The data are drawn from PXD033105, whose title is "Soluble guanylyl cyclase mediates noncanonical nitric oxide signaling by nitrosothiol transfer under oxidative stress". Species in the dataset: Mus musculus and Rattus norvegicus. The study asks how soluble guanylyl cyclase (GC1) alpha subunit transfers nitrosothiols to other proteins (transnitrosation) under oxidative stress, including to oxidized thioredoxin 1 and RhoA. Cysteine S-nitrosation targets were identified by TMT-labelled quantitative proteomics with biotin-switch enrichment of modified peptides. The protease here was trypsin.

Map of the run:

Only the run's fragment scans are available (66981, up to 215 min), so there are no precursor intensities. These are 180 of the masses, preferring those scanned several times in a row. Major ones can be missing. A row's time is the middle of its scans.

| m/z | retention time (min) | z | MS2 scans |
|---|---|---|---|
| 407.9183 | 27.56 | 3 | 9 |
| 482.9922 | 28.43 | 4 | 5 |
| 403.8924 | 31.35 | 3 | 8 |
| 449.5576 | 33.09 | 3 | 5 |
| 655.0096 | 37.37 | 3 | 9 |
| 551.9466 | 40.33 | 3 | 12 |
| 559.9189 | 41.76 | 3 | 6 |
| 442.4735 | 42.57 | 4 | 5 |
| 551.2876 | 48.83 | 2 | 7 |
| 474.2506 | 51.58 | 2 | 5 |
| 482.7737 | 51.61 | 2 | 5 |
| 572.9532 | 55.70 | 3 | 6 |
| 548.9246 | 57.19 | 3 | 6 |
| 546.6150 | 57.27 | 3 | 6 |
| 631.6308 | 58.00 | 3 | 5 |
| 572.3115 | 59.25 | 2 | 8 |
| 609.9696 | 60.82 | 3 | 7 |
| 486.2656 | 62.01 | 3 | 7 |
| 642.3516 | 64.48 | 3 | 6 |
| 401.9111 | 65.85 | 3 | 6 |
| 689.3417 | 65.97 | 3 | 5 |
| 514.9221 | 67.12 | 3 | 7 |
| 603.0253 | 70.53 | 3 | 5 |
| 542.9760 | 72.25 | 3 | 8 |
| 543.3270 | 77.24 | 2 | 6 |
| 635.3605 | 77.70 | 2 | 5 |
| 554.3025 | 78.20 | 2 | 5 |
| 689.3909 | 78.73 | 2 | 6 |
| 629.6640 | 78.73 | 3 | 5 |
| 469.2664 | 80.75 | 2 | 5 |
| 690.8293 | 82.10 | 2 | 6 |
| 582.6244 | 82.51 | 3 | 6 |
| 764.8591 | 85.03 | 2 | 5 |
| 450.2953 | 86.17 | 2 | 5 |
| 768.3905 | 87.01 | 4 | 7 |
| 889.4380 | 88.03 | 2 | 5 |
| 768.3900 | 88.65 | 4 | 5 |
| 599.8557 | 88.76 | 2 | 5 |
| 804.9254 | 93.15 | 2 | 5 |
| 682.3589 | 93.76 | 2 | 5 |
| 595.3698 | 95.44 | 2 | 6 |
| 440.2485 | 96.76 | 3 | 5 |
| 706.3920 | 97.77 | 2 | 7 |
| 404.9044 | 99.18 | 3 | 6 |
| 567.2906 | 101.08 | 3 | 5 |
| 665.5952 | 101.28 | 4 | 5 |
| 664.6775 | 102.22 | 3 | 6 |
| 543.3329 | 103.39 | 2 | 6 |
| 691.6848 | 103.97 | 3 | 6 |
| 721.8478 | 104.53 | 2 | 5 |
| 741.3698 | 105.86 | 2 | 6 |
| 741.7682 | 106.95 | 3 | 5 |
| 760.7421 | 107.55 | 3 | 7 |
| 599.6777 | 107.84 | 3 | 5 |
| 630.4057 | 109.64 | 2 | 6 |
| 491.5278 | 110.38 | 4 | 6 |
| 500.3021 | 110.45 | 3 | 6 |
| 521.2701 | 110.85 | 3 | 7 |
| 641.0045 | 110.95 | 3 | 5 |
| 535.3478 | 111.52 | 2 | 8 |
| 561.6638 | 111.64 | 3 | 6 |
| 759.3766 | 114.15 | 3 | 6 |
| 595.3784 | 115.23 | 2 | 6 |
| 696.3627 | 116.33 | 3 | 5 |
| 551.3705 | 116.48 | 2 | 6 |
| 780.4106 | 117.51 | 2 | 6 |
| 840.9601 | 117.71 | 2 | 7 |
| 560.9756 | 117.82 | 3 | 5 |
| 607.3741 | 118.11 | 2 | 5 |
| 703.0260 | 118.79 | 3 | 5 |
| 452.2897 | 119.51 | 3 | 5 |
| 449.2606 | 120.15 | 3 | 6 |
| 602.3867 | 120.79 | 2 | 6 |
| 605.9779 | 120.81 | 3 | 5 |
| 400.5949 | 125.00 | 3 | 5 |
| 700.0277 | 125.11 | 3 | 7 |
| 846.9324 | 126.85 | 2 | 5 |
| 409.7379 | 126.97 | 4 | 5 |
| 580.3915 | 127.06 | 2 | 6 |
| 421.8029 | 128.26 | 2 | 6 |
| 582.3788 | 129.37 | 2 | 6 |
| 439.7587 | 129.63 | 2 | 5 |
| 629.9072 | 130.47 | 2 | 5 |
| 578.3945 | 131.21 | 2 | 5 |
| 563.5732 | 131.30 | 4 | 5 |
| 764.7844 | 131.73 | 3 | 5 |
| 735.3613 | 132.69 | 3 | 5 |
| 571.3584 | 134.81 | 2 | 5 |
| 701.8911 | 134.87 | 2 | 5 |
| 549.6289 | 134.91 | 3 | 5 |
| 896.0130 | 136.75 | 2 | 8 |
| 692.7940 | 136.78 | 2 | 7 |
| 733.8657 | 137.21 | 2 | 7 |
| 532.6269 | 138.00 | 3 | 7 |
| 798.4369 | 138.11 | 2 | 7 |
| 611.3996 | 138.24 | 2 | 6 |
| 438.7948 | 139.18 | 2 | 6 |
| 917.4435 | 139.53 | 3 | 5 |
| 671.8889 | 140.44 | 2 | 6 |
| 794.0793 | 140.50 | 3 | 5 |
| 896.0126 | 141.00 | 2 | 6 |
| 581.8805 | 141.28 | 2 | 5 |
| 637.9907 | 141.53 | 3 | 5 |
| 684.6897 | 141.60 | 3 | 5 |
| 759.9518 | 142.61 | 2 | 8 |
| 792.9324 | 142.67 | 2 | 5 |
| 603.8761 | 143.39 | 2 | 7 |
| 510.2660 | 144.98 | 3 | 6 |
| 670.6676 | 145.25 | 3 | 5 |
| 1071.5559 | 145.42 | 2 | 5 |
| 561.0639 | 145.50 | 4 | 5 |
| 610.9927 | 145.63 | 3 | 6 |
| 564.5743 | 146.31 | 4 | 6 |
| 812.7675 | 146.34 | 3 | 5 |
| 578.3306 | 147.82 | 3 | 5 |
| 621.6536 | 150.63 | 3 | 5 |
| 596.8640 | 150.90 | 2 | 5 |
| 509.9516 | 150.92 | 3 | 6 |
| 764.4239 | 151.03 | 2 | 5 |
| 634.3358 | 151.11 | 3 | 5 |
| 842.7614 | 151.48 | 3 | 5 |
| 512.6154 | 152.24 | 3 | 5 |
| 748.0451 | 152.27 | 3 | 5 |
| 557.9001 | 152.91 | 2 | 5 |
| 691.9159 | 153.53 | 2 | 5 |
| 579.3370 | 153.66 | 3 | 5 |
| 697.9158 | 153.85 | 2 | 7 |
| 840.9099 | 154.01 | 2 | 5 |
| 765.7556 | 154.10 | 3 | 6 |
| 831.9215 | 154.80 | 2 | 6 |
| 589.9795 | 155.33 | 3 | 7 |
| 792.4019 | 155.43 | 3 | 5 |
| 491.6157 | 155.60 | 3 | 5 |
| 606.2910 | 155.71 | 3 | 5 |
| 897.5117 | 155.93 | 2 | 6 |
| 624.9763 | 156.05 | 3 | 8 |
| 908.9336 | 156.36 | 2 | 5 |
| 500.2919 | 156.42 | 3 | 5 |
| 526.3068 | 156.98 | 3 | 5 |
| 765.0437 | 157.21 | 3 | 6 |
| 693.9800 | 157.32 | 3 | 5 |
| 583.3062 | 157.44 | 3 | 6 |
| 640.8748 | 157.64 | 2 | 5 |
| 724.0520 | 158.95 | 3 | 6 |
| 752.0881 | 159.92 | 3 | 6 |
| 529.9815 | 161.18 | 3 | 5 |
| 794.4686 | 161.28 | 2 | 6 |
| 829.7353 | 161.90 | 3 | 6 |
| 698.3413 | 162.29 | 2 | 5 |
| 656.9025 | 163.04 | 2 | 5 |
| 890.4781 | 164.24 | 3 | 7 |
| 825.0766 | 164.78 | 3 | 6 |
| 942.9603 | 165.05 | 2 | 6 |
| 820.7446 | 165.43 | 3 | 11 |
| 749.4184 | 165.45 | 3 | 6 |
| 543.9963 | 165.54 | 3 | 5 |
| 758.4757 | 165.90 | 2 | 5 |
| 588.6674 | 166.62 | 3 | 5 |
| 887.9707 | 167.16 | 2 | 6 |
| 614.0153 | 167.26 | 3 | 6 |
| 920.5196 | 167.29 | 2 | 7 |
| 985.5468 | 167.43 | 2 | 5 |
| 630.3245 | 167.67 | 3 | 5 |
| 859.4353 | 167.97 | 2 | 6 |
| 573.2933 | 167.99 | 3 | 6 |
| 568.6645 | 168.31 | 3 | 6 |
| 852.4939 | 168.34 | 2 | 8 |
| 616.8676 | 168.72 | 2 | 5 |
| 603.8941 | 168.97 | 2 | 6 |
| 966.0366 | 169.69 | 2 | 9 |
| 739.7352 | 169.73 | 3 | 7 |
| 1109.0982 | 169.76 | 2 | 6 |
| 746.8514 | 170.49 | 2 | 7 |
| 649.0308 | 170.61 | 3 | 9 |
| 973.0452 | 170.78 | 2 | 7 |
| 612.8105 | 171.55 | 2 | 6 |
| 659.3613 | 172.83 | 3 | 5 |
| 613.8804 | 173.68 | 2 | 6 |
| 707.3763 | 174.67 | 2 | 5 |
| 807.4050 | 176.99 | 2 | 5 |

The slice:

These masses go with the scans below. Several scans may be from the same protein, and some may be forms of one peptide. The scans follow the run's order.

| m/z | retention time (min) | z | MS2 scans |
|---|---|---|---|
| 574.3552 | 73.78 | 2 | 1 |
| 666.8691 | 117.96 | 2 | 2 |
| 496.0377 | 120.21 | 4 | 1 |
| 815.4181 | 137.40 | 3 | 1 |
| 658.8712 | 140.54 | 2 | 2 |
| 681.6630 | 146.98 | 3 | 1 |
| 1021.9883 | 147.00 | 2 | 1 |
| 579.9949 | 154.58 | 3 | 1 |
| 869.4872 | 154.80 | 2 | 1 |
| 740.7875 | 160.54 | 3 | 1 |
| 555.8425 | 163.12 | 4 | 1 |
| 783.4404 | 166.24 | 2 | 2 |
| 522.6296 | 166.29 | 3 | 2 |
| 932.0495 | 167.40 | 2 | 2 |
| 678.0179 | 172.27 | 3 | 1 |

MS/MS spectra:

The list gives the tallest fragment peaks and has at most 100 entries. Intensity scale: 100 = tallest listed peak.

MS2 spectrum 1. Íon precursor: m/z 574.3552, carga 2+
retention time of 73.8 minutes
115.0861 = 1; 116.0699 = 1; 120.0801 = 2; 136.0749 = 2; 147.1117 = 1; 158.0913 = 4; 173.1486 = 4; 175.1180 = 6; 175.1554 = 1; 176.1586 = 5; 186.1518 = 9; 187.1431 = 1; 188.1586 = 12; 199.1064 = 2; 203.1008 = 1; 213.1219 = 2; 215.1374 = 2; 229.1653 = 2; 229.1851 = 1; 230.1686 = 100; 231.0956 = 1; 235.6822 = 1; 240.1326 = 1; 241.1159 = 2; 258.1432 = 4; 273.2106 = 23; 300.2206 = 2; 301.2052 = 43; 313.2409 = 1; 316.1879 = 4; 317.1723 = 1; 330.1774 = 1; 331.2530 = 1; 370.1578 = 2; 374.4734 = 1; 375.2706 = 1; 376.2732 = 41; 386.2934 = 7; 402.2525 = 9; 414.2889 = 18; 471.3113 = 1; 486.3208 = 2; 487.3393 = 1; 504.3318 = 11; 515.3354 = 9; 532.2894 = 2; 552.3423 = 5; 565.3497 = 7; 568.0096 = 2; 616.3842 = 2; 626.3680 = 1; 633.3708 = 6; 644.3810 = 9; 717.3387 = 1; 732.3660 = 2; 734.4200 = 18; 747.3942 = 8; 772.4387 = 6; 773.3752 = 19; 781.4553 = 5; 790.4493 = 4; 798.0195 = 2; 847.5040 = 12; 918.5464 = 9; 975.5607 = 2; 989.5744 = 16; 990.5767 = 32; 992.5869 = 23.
ID: not identified

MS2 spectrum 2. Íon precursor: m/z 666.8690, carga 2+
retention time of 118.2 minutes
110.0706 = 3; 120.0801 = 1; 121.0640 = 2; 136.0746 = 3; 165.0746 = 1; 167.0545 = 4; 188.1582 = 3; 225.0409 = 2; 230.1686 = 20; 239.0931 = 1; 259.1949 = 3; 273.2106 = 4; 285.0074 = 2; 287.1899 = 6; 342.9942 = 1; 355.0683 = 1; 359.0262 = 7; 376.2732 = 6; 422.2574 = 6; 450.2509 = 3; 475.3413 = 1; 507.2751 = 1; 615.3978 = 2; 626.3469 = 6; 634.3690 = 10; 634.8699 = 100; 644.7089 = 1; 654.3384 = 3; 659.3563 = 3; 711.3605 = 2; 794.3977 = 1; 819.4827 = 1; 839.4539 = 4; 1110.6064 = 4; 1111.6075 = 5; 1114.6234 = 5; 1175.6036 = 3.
ID: [TMT6plex]-GYGFGM[Oxidation]VK[TMT6plex], probability 0.99
Protein: Non-selective voltage-gated ion channel VDAC3 (Vdac3, Q9R1Z0, Rattus norvegicus)
Peak assignments:
120.0801 → imm F
136.0746 → imm Y
230.1686 → cleaved tag
259.1949 → a_1
287.1899 → b_1
376.2732 → y_1
422.2574 → a_2
450.2509 → b_2
475.3413 → y_2
507.2751 → b_3
615.3978 → y_4-CH4SO
626.3469 → a_4
634.8699 → p-CH4SO(2+)
654.3384 → b_4
711.3605 → b_5
794.3977 → b_6-CH4SO
819.4827 → y_6-CH4SO

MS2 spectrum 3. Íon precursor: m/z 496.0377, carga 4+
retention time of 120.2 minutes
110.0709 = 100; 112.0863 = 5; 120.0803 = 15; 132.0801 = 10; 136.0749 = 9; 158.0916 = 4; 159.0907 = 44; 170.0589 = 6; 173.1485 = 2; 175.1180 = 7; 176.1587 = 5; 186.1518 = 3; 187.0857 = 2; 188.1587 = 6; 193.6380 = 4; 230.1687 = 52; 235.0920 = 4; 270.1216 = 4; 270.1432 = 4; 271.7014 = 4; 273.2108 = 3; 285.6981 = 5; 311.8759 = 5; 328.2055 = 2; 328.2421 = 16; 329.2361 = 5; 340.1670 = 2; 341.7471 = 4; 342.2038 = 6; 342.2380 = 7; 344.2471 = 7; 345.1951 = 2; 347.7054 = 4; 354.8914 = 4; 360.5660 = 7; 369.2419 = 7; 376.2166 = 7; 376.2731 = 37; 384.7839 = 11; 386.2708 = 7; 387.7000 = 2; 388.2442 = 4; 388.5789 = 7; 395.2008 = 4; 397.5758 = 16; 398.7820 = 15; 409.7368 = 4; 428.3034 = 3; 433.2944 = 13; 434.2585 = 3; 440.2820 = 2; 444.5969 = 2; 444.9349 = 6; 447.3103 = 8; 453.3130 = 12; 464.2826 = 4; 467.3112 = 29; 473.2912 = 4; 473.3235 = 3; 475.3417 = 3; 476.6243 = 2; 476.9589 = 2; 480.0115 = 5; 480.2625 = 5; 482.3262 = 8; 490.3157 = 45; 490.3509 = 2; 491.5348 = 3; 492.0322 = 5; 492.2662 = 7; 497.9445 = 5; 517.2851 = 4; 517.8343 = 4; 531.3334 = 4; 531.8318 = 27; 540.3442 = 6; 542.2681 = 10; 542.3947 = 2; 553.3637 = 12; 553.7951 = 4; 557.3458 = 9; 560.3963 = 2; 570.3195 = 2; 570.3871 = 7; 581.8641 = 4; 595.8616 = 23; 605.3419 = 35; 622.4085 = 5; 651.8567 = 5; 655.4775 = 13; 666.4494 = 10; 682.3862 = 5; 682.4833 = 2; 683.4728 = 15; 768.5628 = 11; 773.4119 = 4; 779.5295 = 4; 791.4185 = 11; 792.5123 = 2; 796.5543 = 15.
ID: [TMT6plex]-RLALLHEQWDGGK[TMT6plex], probability 0.99
Protein: Steroid receptor RNA activator 1 (Sra1, Q6QGW5, Rattus norvegicus)
Peak assignments:
110.0709 → imm H
112.0863 → imm R-NH3
159.0907 → imm W
193.6380 → b_1(2+)
230.1687 → cleaved tag
285.6981 → b_3(2+)
311.8759 → b_6(3+)
342.2380 → b_4(2+)
354.8914 → b_7(3+)
376.2731 → y_1
386.2708 → b_1
387.7000 → y_5-NH3(2+)
397.5758 → b_8(3+)
398.7820 → b_5(2+)
433.2944 → y_2
467.3112 → b_6(2+)
473.2912 → y_3-NH3
482.3262 → b_2-NH3
490.3157 → y_3
491.5348 → p-H2O(4+)
497.9445 → b_10(3+)
531.8318 → b_7(2+)
542.3947 → a_3
553.3637 → b_3-NH3
570.3871 → b_3
595.8616 → b_8(2+)
605.3419 → y_4
655.4775 → a_4
666.4494 → b_4-NH3
683.4728 → b_4
768.5628 → a_5
773.4119 → y_5-H2O
779.5295 → b_5-NH3
791.4185 → y_5
796.5543 → b_5

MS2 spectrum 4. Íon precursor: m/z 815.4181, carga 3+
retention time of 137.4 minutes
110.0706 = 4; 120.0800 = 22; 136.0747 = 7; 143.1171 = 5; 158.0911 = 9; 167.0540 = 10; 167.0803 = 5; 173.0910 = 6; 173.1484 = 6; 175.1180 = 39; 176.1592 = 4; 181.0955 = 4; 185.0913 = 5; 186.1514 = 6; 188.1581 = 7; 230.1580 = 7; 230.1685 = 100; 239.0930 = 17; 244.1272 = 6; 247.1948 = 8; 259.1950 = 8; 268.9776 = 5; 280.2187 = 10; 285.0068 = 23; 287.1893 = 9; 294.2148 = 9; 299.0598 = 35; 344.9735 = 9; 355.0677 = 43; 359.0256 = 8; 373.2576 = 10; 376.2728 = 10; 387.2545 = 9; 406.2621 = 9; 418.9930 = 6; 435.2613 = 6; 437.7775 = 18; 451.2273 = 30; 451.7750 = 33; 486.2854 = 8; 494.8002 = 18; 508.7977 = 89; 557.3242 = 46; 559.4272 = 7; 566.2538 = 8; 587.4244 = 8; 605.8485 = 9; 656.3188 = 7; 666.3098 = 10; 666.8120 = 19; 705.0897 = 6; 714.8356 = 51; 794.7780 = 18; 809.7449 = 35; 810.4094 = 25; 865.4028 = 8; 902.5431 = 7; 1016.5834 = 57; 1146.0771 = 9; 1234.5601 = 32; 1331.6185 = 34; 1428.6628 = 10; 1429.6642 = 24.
ID: [TMT6plex]-K[TMT6plex]WENPPPSNAGLEDFER, probability 0.99
Protein: cAMP-dependent protein kinase catalytic subunit beta (Prkacb, P68182, Rattus norvegicus)
Peak assignments:
120.0800 → imm F
158.0911 → y_1-NH3
167.0803 → int. PS-H2O
175.1180 → y_1
185.0913 → int. PS
230.1685 → cleaved tag
294.2148 → b_1(2+)
387.2545 → b_2(2+)
451.2273 → y_3
451.7750 → b_3(2+)
508.7977 → b_4(2+)
557.3242 → b_5(2+)
559.4272 → a_1
566.2538 → y_4
587.4244 → b_1
605.8485 → b_6(2+)
666.3098 → y_12(2+)
714.8356 → y_13(2+)
809.7449 → p-NH3(3+)
865.4028 → y_7
902.5431 → b_3
1016.5834 → b_4
1234.5601 → y_11
1331.6185 → y_12
1428.6628 → y_13

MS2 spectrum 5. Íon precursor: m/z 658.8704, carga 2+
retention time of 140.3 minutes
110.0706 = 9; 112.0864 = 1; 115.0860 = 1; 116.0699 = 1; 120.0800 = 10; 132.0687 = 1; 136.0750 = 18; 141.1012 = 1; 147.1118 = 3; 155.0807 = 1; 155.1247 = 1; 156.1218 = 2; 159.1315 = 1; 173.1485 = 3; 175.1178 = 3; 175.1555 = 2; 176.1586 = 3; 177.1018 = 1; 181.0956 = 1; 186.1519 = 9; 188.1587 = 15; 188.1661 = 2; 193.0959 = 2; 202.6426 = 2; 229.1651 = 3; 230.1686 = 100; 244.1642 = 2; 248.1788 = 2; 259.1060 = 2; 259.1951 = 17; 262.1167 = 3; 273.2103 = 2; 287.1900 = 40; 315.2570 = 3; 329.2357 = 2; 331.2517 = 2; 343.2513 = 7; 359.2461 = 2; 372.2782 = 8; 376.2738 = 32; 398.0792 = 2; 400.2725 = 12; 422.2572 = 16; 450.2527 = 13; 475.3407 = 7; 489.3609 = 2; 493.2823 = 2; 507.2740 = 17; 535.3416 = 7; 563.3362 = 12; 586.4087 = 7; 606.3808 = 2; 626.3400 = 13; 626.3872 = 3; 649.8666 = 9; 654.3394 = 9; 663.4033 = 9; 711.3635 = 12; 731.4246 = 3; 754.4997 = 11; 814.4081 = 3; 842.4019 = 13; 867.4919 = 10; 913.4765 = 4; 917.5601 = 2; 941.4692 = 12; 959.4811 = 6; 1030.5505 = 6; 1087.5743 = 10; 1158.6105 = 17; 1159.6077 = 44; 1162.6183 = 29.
Against scan 2, this peptide measures about 16.00 Da lighter. Recurring here: that scan's b_1, b_2, b_3, b_4, b_5, y_1 and y_2.
ID: [TMT6plex]-GYGFGMVK[TMT6plex], probability 0.99
Protein: Non-selective voltage-gated ion channel VDAC3 (Vdac3, Q9R1Z0, Rattus norvegicus)
Peak assignments:
120.0800 → imm F
136.0750 → imm Y
230.1686 → cleaved tag
259.1951 → a_1
262.1167 → int. GFG
287.1900 → b_1
359.2461 → y_1-NH3
376.2738 → y_1
422.2572 → a_2
450.2527 → b_2
475.3407 → y_2
507.2740 → b_3
606.3808 → y_3
649.8666 → p-H2O(2+)
654.3394 → b_4
663.4033 → y_4
711.3635 → b_5
814.4081 → a_6
842.4019 → b_6
867.4919 → y_6
913.4765 → a_7
941.4692 → b_7
1030.5505 → y_7

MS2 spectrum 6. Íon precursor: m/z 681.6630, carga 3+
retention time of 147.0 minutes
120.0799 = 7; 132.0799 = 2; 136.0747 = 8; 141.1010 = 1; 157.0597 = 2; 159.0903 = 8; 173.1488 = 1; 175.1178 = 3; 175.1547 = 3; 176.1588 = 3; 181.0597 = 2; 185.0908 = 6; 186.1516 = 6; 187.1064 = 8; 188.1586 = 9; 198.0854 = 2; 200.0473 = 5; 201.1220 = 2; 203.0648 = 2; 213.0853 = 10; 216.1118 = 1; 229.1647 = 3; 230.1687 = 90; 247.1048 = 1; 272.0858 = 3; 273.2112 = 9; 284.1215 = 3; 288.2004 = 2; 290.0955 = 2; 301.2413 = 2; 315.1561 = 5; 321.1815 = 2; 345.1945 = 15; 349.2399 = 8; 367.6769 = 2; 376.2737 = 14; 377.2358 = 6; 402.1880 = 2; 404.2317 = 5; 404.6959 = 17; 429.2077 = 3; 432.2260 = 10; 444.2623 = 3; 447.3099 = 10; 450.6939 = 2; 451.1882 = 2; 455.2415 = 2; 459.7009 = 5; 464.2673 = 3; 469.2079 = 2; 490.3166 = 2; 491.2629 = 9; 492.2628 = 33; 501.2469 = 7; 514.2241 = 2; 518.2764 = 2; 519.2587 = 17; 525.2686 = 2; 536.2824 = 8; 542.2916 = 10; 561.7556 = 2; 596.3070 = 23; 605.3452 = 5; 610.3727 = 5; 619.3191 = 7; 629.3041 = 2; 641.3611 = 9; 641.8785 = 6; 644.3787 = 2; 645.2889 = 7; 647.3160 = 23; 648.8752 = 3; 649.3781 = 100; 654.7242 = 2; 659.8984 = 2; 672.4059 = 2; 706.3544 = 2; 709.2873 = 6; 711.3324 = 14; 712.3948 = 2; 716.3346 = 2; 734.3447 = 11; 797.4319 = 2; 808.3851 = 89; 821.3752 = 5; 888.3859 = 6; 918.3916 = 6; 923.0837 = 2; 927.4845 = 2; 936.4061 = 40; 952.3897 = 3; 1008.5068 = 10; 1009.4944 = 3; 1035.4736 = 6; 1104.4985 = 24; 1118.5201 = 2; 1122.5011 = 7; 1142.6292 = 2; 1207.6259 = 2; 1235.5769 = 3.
ID: [TMT6plex]-DSSQSSDVSLPDC[Methylthio]K[TMT6plex]A, probability 0.99
Protein: MHC class I RT1.Ab heavy chain (Q31254, Rattus norvegicus)
Peak assignments:
185.0908 → int. PD-CO
187.1064 → int. VS
201.1220 → int. SL
203.0648 → int. SD
213.0853 → int. PD
230.1687 → cleaved tag
272.0858 → int. SSD-H2O
290.0955 → int. SSD
345.1945 → b_1
404.2317 → a_2
404.6959 → y_5(2+)
432.2260 → b_2
447.3099 → y_2
491.2629 → a_3
501.2469 → b_3-H2O
519.2587 → b_3
596.3070 → y_3
619.3191 → a_4
629.3041 → b_4-H2O
647.3160 → b_4
706.3544 → a_5
711.3324 → y_4
716.3346 → b_5-H2O
734.3447 → b_5
808.3851 → y_5
821.3752 → b_6
918.3916 → b_7-H2O
936.4061 → b_7
1008.5068 → y_7
1035.4736 → b_8
1104.4985 → b_9-H2O
1122.5011 → b_9
1235.5769 → b_10

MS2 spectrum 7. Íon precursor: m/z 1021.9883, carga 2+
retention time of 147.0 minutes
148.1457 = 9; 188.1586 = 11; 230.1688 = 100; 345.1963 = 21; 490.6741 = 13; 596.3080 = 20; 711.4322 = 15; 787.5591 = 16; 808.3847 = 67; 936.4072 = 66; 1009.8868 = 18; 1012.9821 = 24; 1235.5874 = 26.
The same neutral mass as scan 6, in a different charge state and at about the same time. Shared peaks include that scan's b_1, b_7, b_10, y_3 and y_5.
ID: [TMT6plex]-DSSQSSDVSLPDC[Methylthio]K[TMT6plex]A, probability 0.90
Protein: MHC class I RT1.Ab heavy chain (Q31254, Rattus norvegicus)
Peak assignments:
230.1688 → cleaved tag
345.1963 → b_1
596.3080 → y_3
808.3847 → y_5
936.4072 → b_7
1012.9821 → p-H2O(2+)
1235.5874 → b_10

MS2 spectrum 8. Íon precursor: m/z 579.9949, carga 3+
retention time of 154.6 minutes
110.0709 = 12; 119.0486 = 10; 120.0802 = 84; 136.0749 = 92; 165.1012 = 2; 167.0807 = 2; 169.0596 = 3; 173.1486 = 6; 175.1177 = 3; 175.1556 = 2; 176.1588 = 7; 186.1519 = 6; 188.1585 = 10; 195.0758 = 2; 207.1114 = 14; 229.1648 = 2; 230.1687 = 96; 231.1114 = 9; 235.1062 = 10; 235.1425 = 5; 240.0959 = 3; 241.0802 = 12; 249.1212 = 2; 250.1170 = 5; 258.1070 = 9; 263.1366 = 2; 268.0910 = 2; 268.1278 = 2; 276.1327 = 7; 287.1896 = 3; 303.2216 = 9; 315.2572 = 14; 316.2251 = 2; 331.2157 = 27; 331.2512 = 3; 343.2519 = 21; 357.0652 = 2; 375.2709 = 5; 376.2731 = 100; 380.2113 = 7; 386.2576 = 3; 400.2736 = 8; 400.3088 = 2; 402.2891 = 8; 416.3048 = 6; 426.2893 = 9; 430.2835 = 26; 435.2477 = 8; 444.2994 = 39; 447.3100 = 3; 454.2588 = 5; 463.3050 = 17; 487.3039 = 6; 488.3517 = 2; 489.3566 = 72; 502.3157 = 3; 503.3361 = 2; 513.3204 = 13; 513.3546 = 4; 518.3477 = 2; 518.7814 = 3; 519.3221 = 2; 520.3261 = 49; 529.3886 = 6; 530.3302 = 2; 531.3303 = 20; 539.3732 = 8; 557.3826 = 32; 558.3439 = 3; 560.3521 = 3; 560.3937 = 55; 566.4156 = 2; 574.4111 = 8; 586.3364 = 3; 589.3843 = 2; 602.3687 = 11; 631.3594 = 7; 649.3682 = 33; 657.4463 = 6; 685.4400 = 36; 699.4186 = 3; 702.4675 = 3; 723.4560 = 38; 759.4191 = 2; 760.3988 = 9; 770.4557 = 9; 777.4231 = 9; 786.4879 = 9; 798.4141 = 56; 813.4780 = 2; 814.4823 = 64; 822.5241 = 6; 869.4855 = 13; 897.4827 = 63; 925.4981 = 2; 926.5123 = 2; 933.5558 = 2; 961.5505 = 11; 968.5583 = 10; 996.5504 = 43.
ID: [TMT6plex]-LTLQEFQEGSK[TMT6plex], probability 0.99
Protein: Neuronal calcium sensor 1 (Ncs1, P62168, Rattus norvegicus)
Peak assignments:
120.0802 → imm F
230.1687 → cleaved tag
315.2572 → a_1
343.2519 → b_1
376.2731 → y_1
380.2113 → y_5-H2O(2+)
416.3048 → a_2
426.2893 → b_2-H2O
444.2994 → b_2
463.3050 → y_2
502.3157 → y_3-H2O
520.3261 → y_3
529.3886 → a_3
539.3732 → b_3-H2O
557.3826 → b_3
631.3594 → y_4-H2O
649.3682 → y_4
657.4463 → a_4
685.4400 → b_4
759.4191 → y_5-H2O
760.3988 → y_5-NH3
777.4231 → y_5
786.4879 → a_5
814.4823 → b_5
869.4855 → p(2+)
933.5558 → a_6
961.5505 → b_6
Further peaks fit a co-eluting peptide: [TMT6plex]-VQELAHELAAAK[TMT6plex] [z=3] - y_2 447.3100, y_3 518.3477, b_3 586.3364, y_4 589.3843, b_4 699.4186, y_5 702.4675, b_5 770.4557

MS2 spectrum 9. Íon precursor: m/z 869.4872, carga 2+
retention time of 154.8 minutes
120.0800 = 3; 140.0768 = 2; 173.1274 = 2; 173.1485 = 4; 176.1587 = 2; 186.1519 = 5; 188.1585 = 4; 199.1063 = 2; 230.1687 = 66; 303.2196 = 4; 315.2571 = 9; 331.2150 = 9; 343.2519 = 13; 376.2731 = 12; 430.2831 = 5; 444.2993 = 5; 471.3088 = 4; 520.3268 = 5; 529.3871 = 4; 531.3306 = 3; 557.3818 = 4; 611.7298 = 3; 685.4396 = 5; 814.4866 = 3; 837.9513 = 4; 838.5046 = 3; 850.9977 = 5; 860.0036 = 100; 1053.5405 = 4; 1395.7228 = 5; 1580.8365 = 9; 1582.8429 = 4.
Same neutral mass as scan 8, at another charge and at about the same time. Shared peaks include scan 8's b_1, b_2, b_3, b_4, b_5, y_1 and y_3.
ID: [TMT6plex]-LTLQEFQEGSK[TMT6plex], probability 0.99
Protein: Neuronal calcium sensor 1 (Ncs1, P62168, Rattus norvegicus)
Peak assignments:
120.0800 → imm F
230.1687 → cleaved tag
315.2571 → a_1
343.2519 → b_1
376.2731 → y_1
444.2993 → b_2
520.3268 → y_3
529.3871 → a_3
557.3818 → b_3
685.4396 → b_4
814.4866 → b_5
1053.5405 → y_7
1395.7228 → y_10

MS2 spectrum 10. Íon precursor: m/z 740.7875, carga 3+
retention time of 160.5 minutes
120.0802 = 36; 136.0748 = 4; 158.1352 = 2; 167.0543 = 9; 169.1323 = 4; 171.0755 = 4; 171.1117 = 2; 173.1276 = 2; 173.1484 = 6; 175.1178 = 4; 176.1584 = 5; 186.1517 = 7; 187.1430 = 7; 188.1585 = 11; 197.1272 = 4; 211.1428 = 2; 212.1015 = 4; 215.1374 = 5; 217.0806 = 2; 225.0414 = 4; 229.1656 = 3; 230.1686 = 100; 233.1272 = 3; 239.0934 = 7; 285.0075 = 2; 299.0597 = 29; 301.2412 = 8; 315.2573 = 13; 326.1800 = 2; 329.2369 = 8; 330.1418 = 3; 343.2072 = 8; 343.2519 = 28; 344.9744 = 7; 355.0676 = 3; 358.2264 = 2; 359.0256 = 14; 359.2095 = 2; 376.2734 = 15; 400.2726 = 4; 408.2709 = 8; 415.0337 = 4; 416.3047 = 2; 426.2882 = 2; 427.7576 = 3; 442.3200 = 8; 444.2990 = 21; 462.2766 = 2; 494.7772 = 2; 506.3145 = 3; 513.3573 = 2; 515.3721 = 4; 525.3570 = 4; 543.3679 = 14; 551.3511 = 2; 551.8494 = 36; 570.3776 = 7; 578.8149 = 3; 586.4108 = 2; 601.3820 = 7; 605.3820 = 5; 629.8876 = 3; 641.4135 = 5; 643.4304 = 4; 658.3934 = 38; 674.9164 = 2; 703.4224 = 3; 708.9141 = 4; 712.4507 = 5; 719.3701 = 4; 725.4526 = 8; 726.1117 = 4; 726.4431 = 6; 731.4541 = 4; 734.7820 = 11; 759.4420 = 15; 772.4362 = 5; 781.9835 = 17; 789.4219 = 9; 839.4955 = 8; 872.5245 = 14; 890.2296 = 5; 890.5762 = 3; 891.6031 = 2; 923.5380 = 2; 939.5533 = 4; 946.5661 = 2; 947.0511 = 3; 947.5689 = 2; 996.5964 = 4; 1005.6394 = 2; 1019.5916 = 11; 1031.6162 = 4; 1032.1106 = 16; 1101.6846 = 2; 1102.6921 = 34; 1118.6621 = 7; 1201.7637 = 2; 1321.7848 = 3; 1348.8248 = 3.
ID: [TMT6plex]-LTVDTIFVPNTGK[TMT6plex]K[TMT6plex], probability 0.99
Protein: Non-selective voltage-gated ion channel VDAC3 (Vdac3, Q9R1Z0, Rattus norvegicus)
Peak assignments:
120.0802 → imm F
169.1323 → int. VP-CO
187.1430 → int. TI-CO
197.1272 → int. VP
212.1015 → int. PN
215.1374 → int. TI
217.0806 → int. DT
230.1686 → cleaved tag
315.2573 → a_1
343.2519 → b_1
376.2734 → y_1
416.3047 → a_2
426.2882 → b_2-H2O
444.2990 → b_2
515.3721 → a_3
525.3570 → b_3-H2O
543.3679 → b_3
551.8494 → y_6(2+)
601.3820 → y_7(2+)
658.3934 → b_4
674.9164 → y_8(2+)
731.4541 → y_9(2+)
734.7820 → p-H2O(3+)
759.4420 → b_5
781.9835 → y_10(2+)
839.4955 → y_11(2+)
872.5245 → b_6
891.6031 → y_4
939.5533 → y_13(2+)
1005.6394 → y_5
1019.5916 → b_7
1102.6921 → y_6
1118.6621 → b_8
1201.7637 → y_7
1348.8248 → y_8
Further peaks fit a co-eluting peptide: [TMT6plex]-LVQAAQM[Oxidation]LQSDPYSVPAR [z=3] - y_1 175.1178, y_3 343.2072, b_2 442.3200, b_3 570.3776, b_4 641.4135, b_5 712.4507, y_7 789.4219

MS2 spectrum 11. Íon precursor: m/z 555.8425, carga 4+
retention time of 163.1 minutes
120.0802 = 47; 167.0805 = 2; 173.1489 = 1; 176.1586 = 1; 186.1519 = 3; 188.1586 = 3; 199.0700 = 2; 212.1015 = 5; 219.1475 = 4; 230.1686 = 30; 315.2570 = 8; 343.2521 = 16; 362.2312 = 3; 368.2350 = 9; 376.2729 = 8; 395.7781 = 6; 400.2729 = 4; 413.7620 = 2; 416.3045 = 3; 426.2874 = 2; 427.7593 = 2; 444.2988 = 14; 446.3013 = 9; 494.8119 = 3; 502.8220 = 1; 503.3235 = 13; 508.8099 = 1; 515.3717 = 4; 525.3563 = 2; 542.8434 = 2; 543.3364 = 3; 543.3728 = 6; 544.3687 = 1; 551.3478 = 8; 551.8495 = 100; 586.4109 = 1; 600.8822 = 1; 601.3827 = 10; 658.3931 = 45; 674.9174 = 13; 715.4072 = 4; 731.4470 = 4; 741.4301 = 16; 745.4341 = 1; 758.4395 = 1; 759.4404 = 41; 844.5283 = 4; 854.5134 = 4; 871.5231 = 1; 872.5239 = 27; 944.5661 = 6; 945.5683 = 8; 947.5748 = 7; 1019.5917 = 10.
The same neutral mass as scan 10, at another charge, but 3 min later. The peaks in common include that scan's b_4, b_5, b_6, b_7, y_1, y_6(2+), y_7(2+) and y_8(2+).
ID: [TMT6plex]-LTVDTIFVPNTGK[TMT6plex]K[TMT6plex], probability 0.99
Protein: Non-selective voltage-gated ion channel VDAC3 (Vdac3, Q9R1Z0, Rattus norvegicus)
Peak assignments:
120.0802 → imm F
212.1015 → int. PN
230.1686 → cleaved tag
315.2570 → a_1
343.2521 → b_1
368.2350 → y_6(3+)
376.2729 → y_1
395.7781 → y_3(2+)
416.3045 → a_2
426.2874 → b_2-H2O
444.2988 → b_2
446.3013 → y_4(2+)
494.8119 → y_5-NH3(2+)
503.3235 → y_5(2+)
515.3717 → a_3
525.3563 → b_3-H2O
542.8434 → y_6-H2O(2+)
543.3364 → y_6-NH3(2+)
551.8495 → y_6(2+)
601.3827 → y_7(2+)
658.3931 → b_4
674.9174 → y_8(2+)
731.4470 → a_5
741.4301 → b_5-H2O
759.4404 → b_5
844.5283 → a_6
854.5134 → b_6-H2O
872.5239 → b_6
1019.5917 → b_7

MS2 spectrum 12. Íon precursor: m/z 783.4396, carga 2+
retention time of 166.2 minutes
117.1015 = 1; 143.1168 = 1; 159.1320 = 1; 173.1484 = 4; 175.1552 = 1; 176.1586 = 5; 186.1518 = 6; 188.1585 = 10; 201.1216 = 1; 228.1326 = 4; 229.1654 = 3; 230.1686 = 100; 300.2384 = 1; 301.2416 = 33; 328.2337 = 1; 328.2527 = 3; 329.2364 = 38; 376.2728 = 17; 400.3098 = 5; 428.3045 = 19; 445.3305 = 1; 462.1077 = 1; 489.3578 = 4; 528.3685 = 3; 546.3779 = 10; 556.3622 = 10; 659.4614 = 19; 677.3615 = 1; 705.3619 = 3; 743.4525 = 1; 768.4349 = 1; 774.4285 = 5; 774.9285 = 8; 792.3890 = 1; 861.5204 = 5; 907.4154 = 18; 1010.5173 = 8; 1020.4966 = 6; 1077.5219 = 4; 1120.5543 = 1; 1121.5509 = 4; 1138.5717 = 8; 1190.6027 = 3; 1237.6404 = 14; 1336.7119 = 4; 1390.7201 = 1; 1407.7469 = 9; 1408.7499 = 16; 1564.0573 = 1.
ID: [TMT6plex]-VVQC[Methylthio]SDLGLK[TMT6plex], probability 0.99
Protein: Biglycan (Bgn, P47853, Rattus norvegicus)
Peak assignments:
228.1326 → int. VQ
230.1686 → cleaved tag
301.2416 → a_1
329.2364 → b_1
376.2728 → y_1
400.3098 → a_2
428.3045 → b_2
489.3578 → y_2
528.3685 → a_3
546.3779 → y_3
556.3622 → b_3
659.4614 → y_4
677.3615 → a_4
705.3619 → b_4
774.4285 → p-H2O(2+)
774.9285 → p-NH3(2+)
792.3890 → b_5
861.5204 → y_6
907.4154 → b_6
1010.5173 → y_7
1020.4966 → b_7
1077.5219 → b_8
1120.5543 → y_8-H2O
1121.5509 → y_8-NH3
1138.5717 → y_8
1190.6027 → b_9
1237.6404 → y_9

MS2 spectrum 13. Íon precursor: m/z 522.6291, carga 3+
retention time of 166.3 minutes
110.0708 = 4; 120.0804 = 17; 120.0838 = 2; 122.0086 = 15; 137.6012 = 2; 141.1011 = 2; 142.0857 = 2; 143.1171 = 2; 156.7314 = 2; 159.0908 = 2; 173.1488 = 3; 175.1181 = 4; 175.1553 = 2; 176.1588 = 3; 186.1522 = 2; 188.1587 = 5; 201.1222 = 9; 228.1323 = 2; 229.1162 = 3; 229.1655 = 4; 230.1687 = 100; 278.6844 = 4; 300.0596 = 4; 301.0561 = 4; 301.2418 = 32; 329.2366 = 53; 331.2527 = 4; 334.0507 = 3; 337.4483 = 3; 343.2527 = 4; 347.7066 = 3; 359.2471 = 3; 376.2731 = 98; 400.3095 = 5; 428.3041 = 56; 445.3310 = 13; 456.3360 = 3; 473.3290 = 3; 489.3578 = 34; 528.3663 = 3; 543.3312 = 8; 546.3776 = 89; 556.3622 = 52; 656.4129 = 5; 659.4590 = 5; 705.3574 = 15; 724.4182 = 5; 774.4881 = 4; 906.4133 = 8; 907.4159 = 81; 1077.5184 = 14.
Same neutral mass as scan 12, at another charge and at about the same time. Recurring here: that scan's b_3, b_4, b_6, b_8, y_1, y_2, y_3 and y_4.
ID: [TMT6plex]-VVQC[Methylthio]SDLGLK[TMT6plex], probability 0.99
Protein: Biglycan (Bgn, P47853, Rattus norvegicus)
Peak assignments:
201.1222 → int. DL-CO
228.1323 → int. VQ
229.1162 → int. DL
230.1687 → cleaved tag
301.2418 → a_1
329.2366 → b_1
359.2471 → y_1-NH3
376.2731 → y_1
400.3095 → a_2
428.3041 → b_2
489.3578 → y_2
528.3663 → a_3
546.3776 → y_3
556.3622 → b_3
659.4590 → y_4
705.3574 → b_4
774.4881 → y_5
907.4159 → b_6
1077.5184 → b_8

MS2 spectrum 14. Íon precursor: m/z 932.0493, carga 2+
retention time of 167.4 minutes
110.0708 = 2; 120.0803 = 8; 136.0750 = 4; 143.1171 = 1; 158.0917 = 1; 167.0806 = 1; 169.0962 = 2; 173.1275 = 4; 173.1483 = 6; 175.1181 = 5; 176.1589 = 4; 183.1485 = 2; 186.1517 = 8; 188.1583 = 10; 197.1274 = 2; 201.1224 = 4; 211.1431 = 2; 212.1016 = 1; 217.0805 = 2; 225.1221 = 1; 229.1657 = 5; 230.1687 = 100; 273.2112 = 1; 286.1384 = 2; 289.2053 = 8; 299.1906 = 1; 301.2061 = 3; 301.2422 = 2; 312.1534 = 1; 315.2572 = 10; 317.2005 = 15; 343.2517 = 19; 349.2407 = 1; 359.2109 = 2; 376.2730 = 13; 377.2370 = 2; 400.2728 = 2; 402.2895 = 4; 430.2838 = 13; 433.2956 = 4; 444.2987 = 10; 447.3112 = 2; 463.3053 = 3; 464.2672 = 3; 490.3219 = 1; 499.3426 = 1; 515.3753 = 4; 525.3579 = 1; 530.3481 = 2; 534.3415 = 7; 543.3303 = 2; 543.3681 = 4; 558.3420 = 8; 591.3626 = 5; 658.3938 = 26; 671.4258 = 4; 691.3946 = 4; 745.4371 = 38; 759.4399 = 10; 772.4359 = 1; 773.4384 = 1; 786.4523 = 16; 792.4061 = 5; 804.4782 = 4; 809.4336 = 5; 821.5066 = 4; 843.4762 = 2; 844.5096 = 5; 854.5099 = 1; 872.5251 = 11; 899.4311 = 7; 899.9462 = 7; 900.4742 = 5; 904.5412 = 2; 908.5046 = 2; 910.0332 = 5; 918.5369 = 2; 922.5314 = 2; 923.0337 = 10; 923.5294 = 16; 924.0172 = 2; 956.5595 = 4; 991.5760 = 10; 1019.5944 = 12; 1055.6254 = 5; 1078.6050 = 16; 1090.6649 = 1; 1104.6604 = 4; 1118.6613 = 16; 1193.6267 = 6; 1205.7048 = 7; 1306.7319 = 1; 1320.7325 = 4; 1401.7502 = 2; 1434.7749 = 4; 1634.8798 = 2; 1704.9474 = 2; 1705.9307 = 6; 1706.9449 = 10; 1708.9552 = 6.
Against scan 10, this peptide measures about 357.26 Da lighter. Shared peaks include scan 10's b_2, b_3, b_4, b_5, b_6, b_7, b_8 and y_1. Moved by the same mass: scan 10's y_4 to 534.3415 (y_3 here), y_6 to 745.4371 (y_5 here), y_7 to 844.5096 (y_6 here), y_8 to 991.5760 (y_7 here).
ID: [TMT6plex]-LTVDTIFVPNTGK[TMT6plex], probability 0.99
Protein: Non-selective voltage-gated ion channel VDAC3 (Vdac3, Q9R1Z0, Rattus norvegicus)
Peak assignments:
120.0803 → imm F
230.1687 → cleaved tag
315.2572 → a_1
343.2517 → b_1
376.2730 → y_1
433.2956 → y_2
444.2987 → b_2
515.3753 → a_3
525.3579 → b_3-H2O
534.3415 → y_3
543.3681 → b_3
658.3938 → b_4
745.4371 → y_5
759.4399 → b_5
844.5096 → y_6
854.5099 → b_6-H2O
872.5251 → b_6
923.5294 → p-NH3(2+)
991.5760 → y_7
1019.5944 → b_7
1090.6649 → a_8
1104.6604 → y_8
1118.6613 → b_8
1205.7048 → y_9
1320.7325 → y_10

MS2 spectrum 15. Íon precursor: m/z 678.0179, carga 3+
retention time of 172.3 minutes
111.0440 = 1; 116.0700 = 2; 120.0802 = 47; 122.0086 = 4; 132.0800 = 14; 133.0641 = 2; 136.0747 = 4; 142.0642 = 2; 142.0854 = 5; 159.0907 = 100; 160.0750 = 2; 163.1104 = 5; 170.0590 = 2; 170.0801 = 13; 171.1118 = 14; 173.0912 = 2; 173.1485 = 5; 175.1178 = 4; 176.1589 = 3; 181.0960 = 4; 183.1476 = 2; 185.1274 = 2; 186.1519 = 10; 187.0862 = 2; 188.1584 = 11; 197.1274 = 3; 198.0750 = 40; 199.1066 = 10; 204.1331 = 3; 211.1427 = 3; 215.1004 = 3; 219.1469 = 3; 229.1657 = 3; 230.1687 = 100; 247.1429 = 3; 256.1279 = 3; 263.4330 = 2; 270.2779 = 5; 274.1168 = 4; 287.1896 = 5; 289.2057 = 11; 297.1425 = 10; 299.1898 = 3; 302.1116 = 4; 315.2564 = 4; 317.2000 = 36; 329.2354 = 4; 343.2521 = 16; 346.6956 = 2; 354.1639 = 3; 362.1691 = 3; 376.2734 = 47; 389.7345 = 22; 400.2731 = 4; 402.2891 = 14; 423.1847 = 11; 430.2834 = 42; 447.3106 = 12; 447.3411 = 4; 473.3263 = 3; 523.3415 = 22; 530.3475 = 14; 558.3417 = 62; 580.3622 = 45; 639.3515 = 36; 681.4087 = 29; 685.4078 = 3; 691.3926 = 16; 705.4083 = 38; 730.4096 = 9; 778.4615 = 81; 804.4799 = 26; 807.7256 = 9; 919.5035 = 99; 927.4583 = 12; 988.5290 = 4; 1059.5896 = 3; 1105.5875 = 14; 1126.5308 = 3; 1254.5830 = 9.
ID: [TMT6plex]-SIQFVDWC[Methylthio]PTGFK[TMT6plex], probability 0.99
Protein: Tubulin alpha-1B chain (Tuba1b, Q6P9V9, Rattus norvegicus) (or a close relative)
Peak assignments:
120.0802 → imm F
159.0907 → imm W
171.1118 → int. PT-CO
181.0960 → int. PT-H2O
199.1066 → int. PT
215.1004 → int. VD
219.1469 → int. FV-CO
230.1687 → cleaved tag
247.1429 → int. FV
256.1279 → int. PTG
274.1168 → int. DW-CO
289.2057 → a_1
302.1116 → int. DW
317.2000 → b_1
362.1691 → int. FVD
376.2734 → y_1
389.7345 → y_5(2+)
402.2891 → a_2
430.2834 → b_2
523.3415 → y_2
530.3475 → a_3
558.3417 → b_3
580.3622 → y_3
681.4087 → y_4
705.4083 → b_4
778.4615 → y_5
804.4799 → b_5
919.5035 → b_6
927.4583 → y_6
1105.5875 → b_7
1254.5830 → b_8

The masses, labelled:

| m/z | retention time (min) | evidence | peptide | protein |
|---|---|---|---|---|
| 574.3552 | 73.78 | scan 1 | unlabelled | - |
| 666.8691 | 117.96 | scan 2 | [TMT6plex]-GYGFGM[Oxidation]VK[TMT6plex] | Vdac3 |
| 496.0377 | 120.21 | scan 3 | [TMT6plex]-RLALLHEQWDGGK[TMT6plex] | Sra1 |
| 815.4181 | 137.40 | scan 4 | [TMT6plex]-K[TMT6plex]WENPPPSNAGLEDFER | Prkacb |
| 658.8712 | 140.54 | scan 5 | [TMT6plex]-GYGFGMVK[TMT6plex] | Vdac3 |
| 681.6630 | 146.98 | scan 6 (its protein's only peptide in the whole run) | [TMT6plex]-DSSQSSDVSLPDC[Methylthio]K[TMT6plex]A | MHC class I RT1.Ab heavy chain (Q31254) (rests on one peptide) |
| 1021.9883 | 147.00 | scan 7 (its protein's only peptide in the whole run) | [TMT6plex]-DSSQSSDVSLPDC[Methylthio]K[TMT6plex]A | MHC class I RT1.Ab heavy chain (Q31254) (rests on one peptide) |
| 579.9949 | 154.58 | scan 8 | [TMT6plex]-LTLQEFQEGSK[TMT6plex] | Ncs1 |
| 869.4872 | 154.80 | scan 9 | [TMT6plex]-LTLQEFQEGSK[TMT6plex] | Ncs1 |
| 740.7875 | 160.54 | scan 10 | [TMT6plex]-LTVDTIFVPNTGK[TMT6plex]K[TMT6plex] | Vdac3 |
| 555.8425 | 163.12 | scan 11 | [TMT6plex]-LTVDTIFVPNTGK[TMT6plex]K[TMT6plex] | Vdac3 |
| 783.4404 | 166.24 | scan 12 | [TMT6plex]-VVQC[Methylthio]SDLGLK[TMT6plex] | Bgn |
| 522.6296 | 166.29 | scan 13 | [TMT6plex]-VVQC[Methylthio]SDLGLK[TMT6plex] | Bgn |
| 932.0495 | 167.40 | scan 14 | [TMT6plex]-LTVDTIFVPNTGK[TMT6plex] | Vdac3 |
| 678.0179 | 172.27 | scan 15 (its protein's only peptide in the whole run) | [TMT6plex]-SIQFVDWC[Methylthio]PTGFK[TMT6plex] | Tuba1b (or a close relative) (rests on one peptide) |

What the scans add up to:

- Scans 2, 5, 10, 11 and 14: 3 peptides of Non-selective voltage-gated ion channel VDAC3 (Vdac3, Q9R1Z0, Rattus norvegicus). These scans cover residues 21-28 and 97-110 of its 283 residues.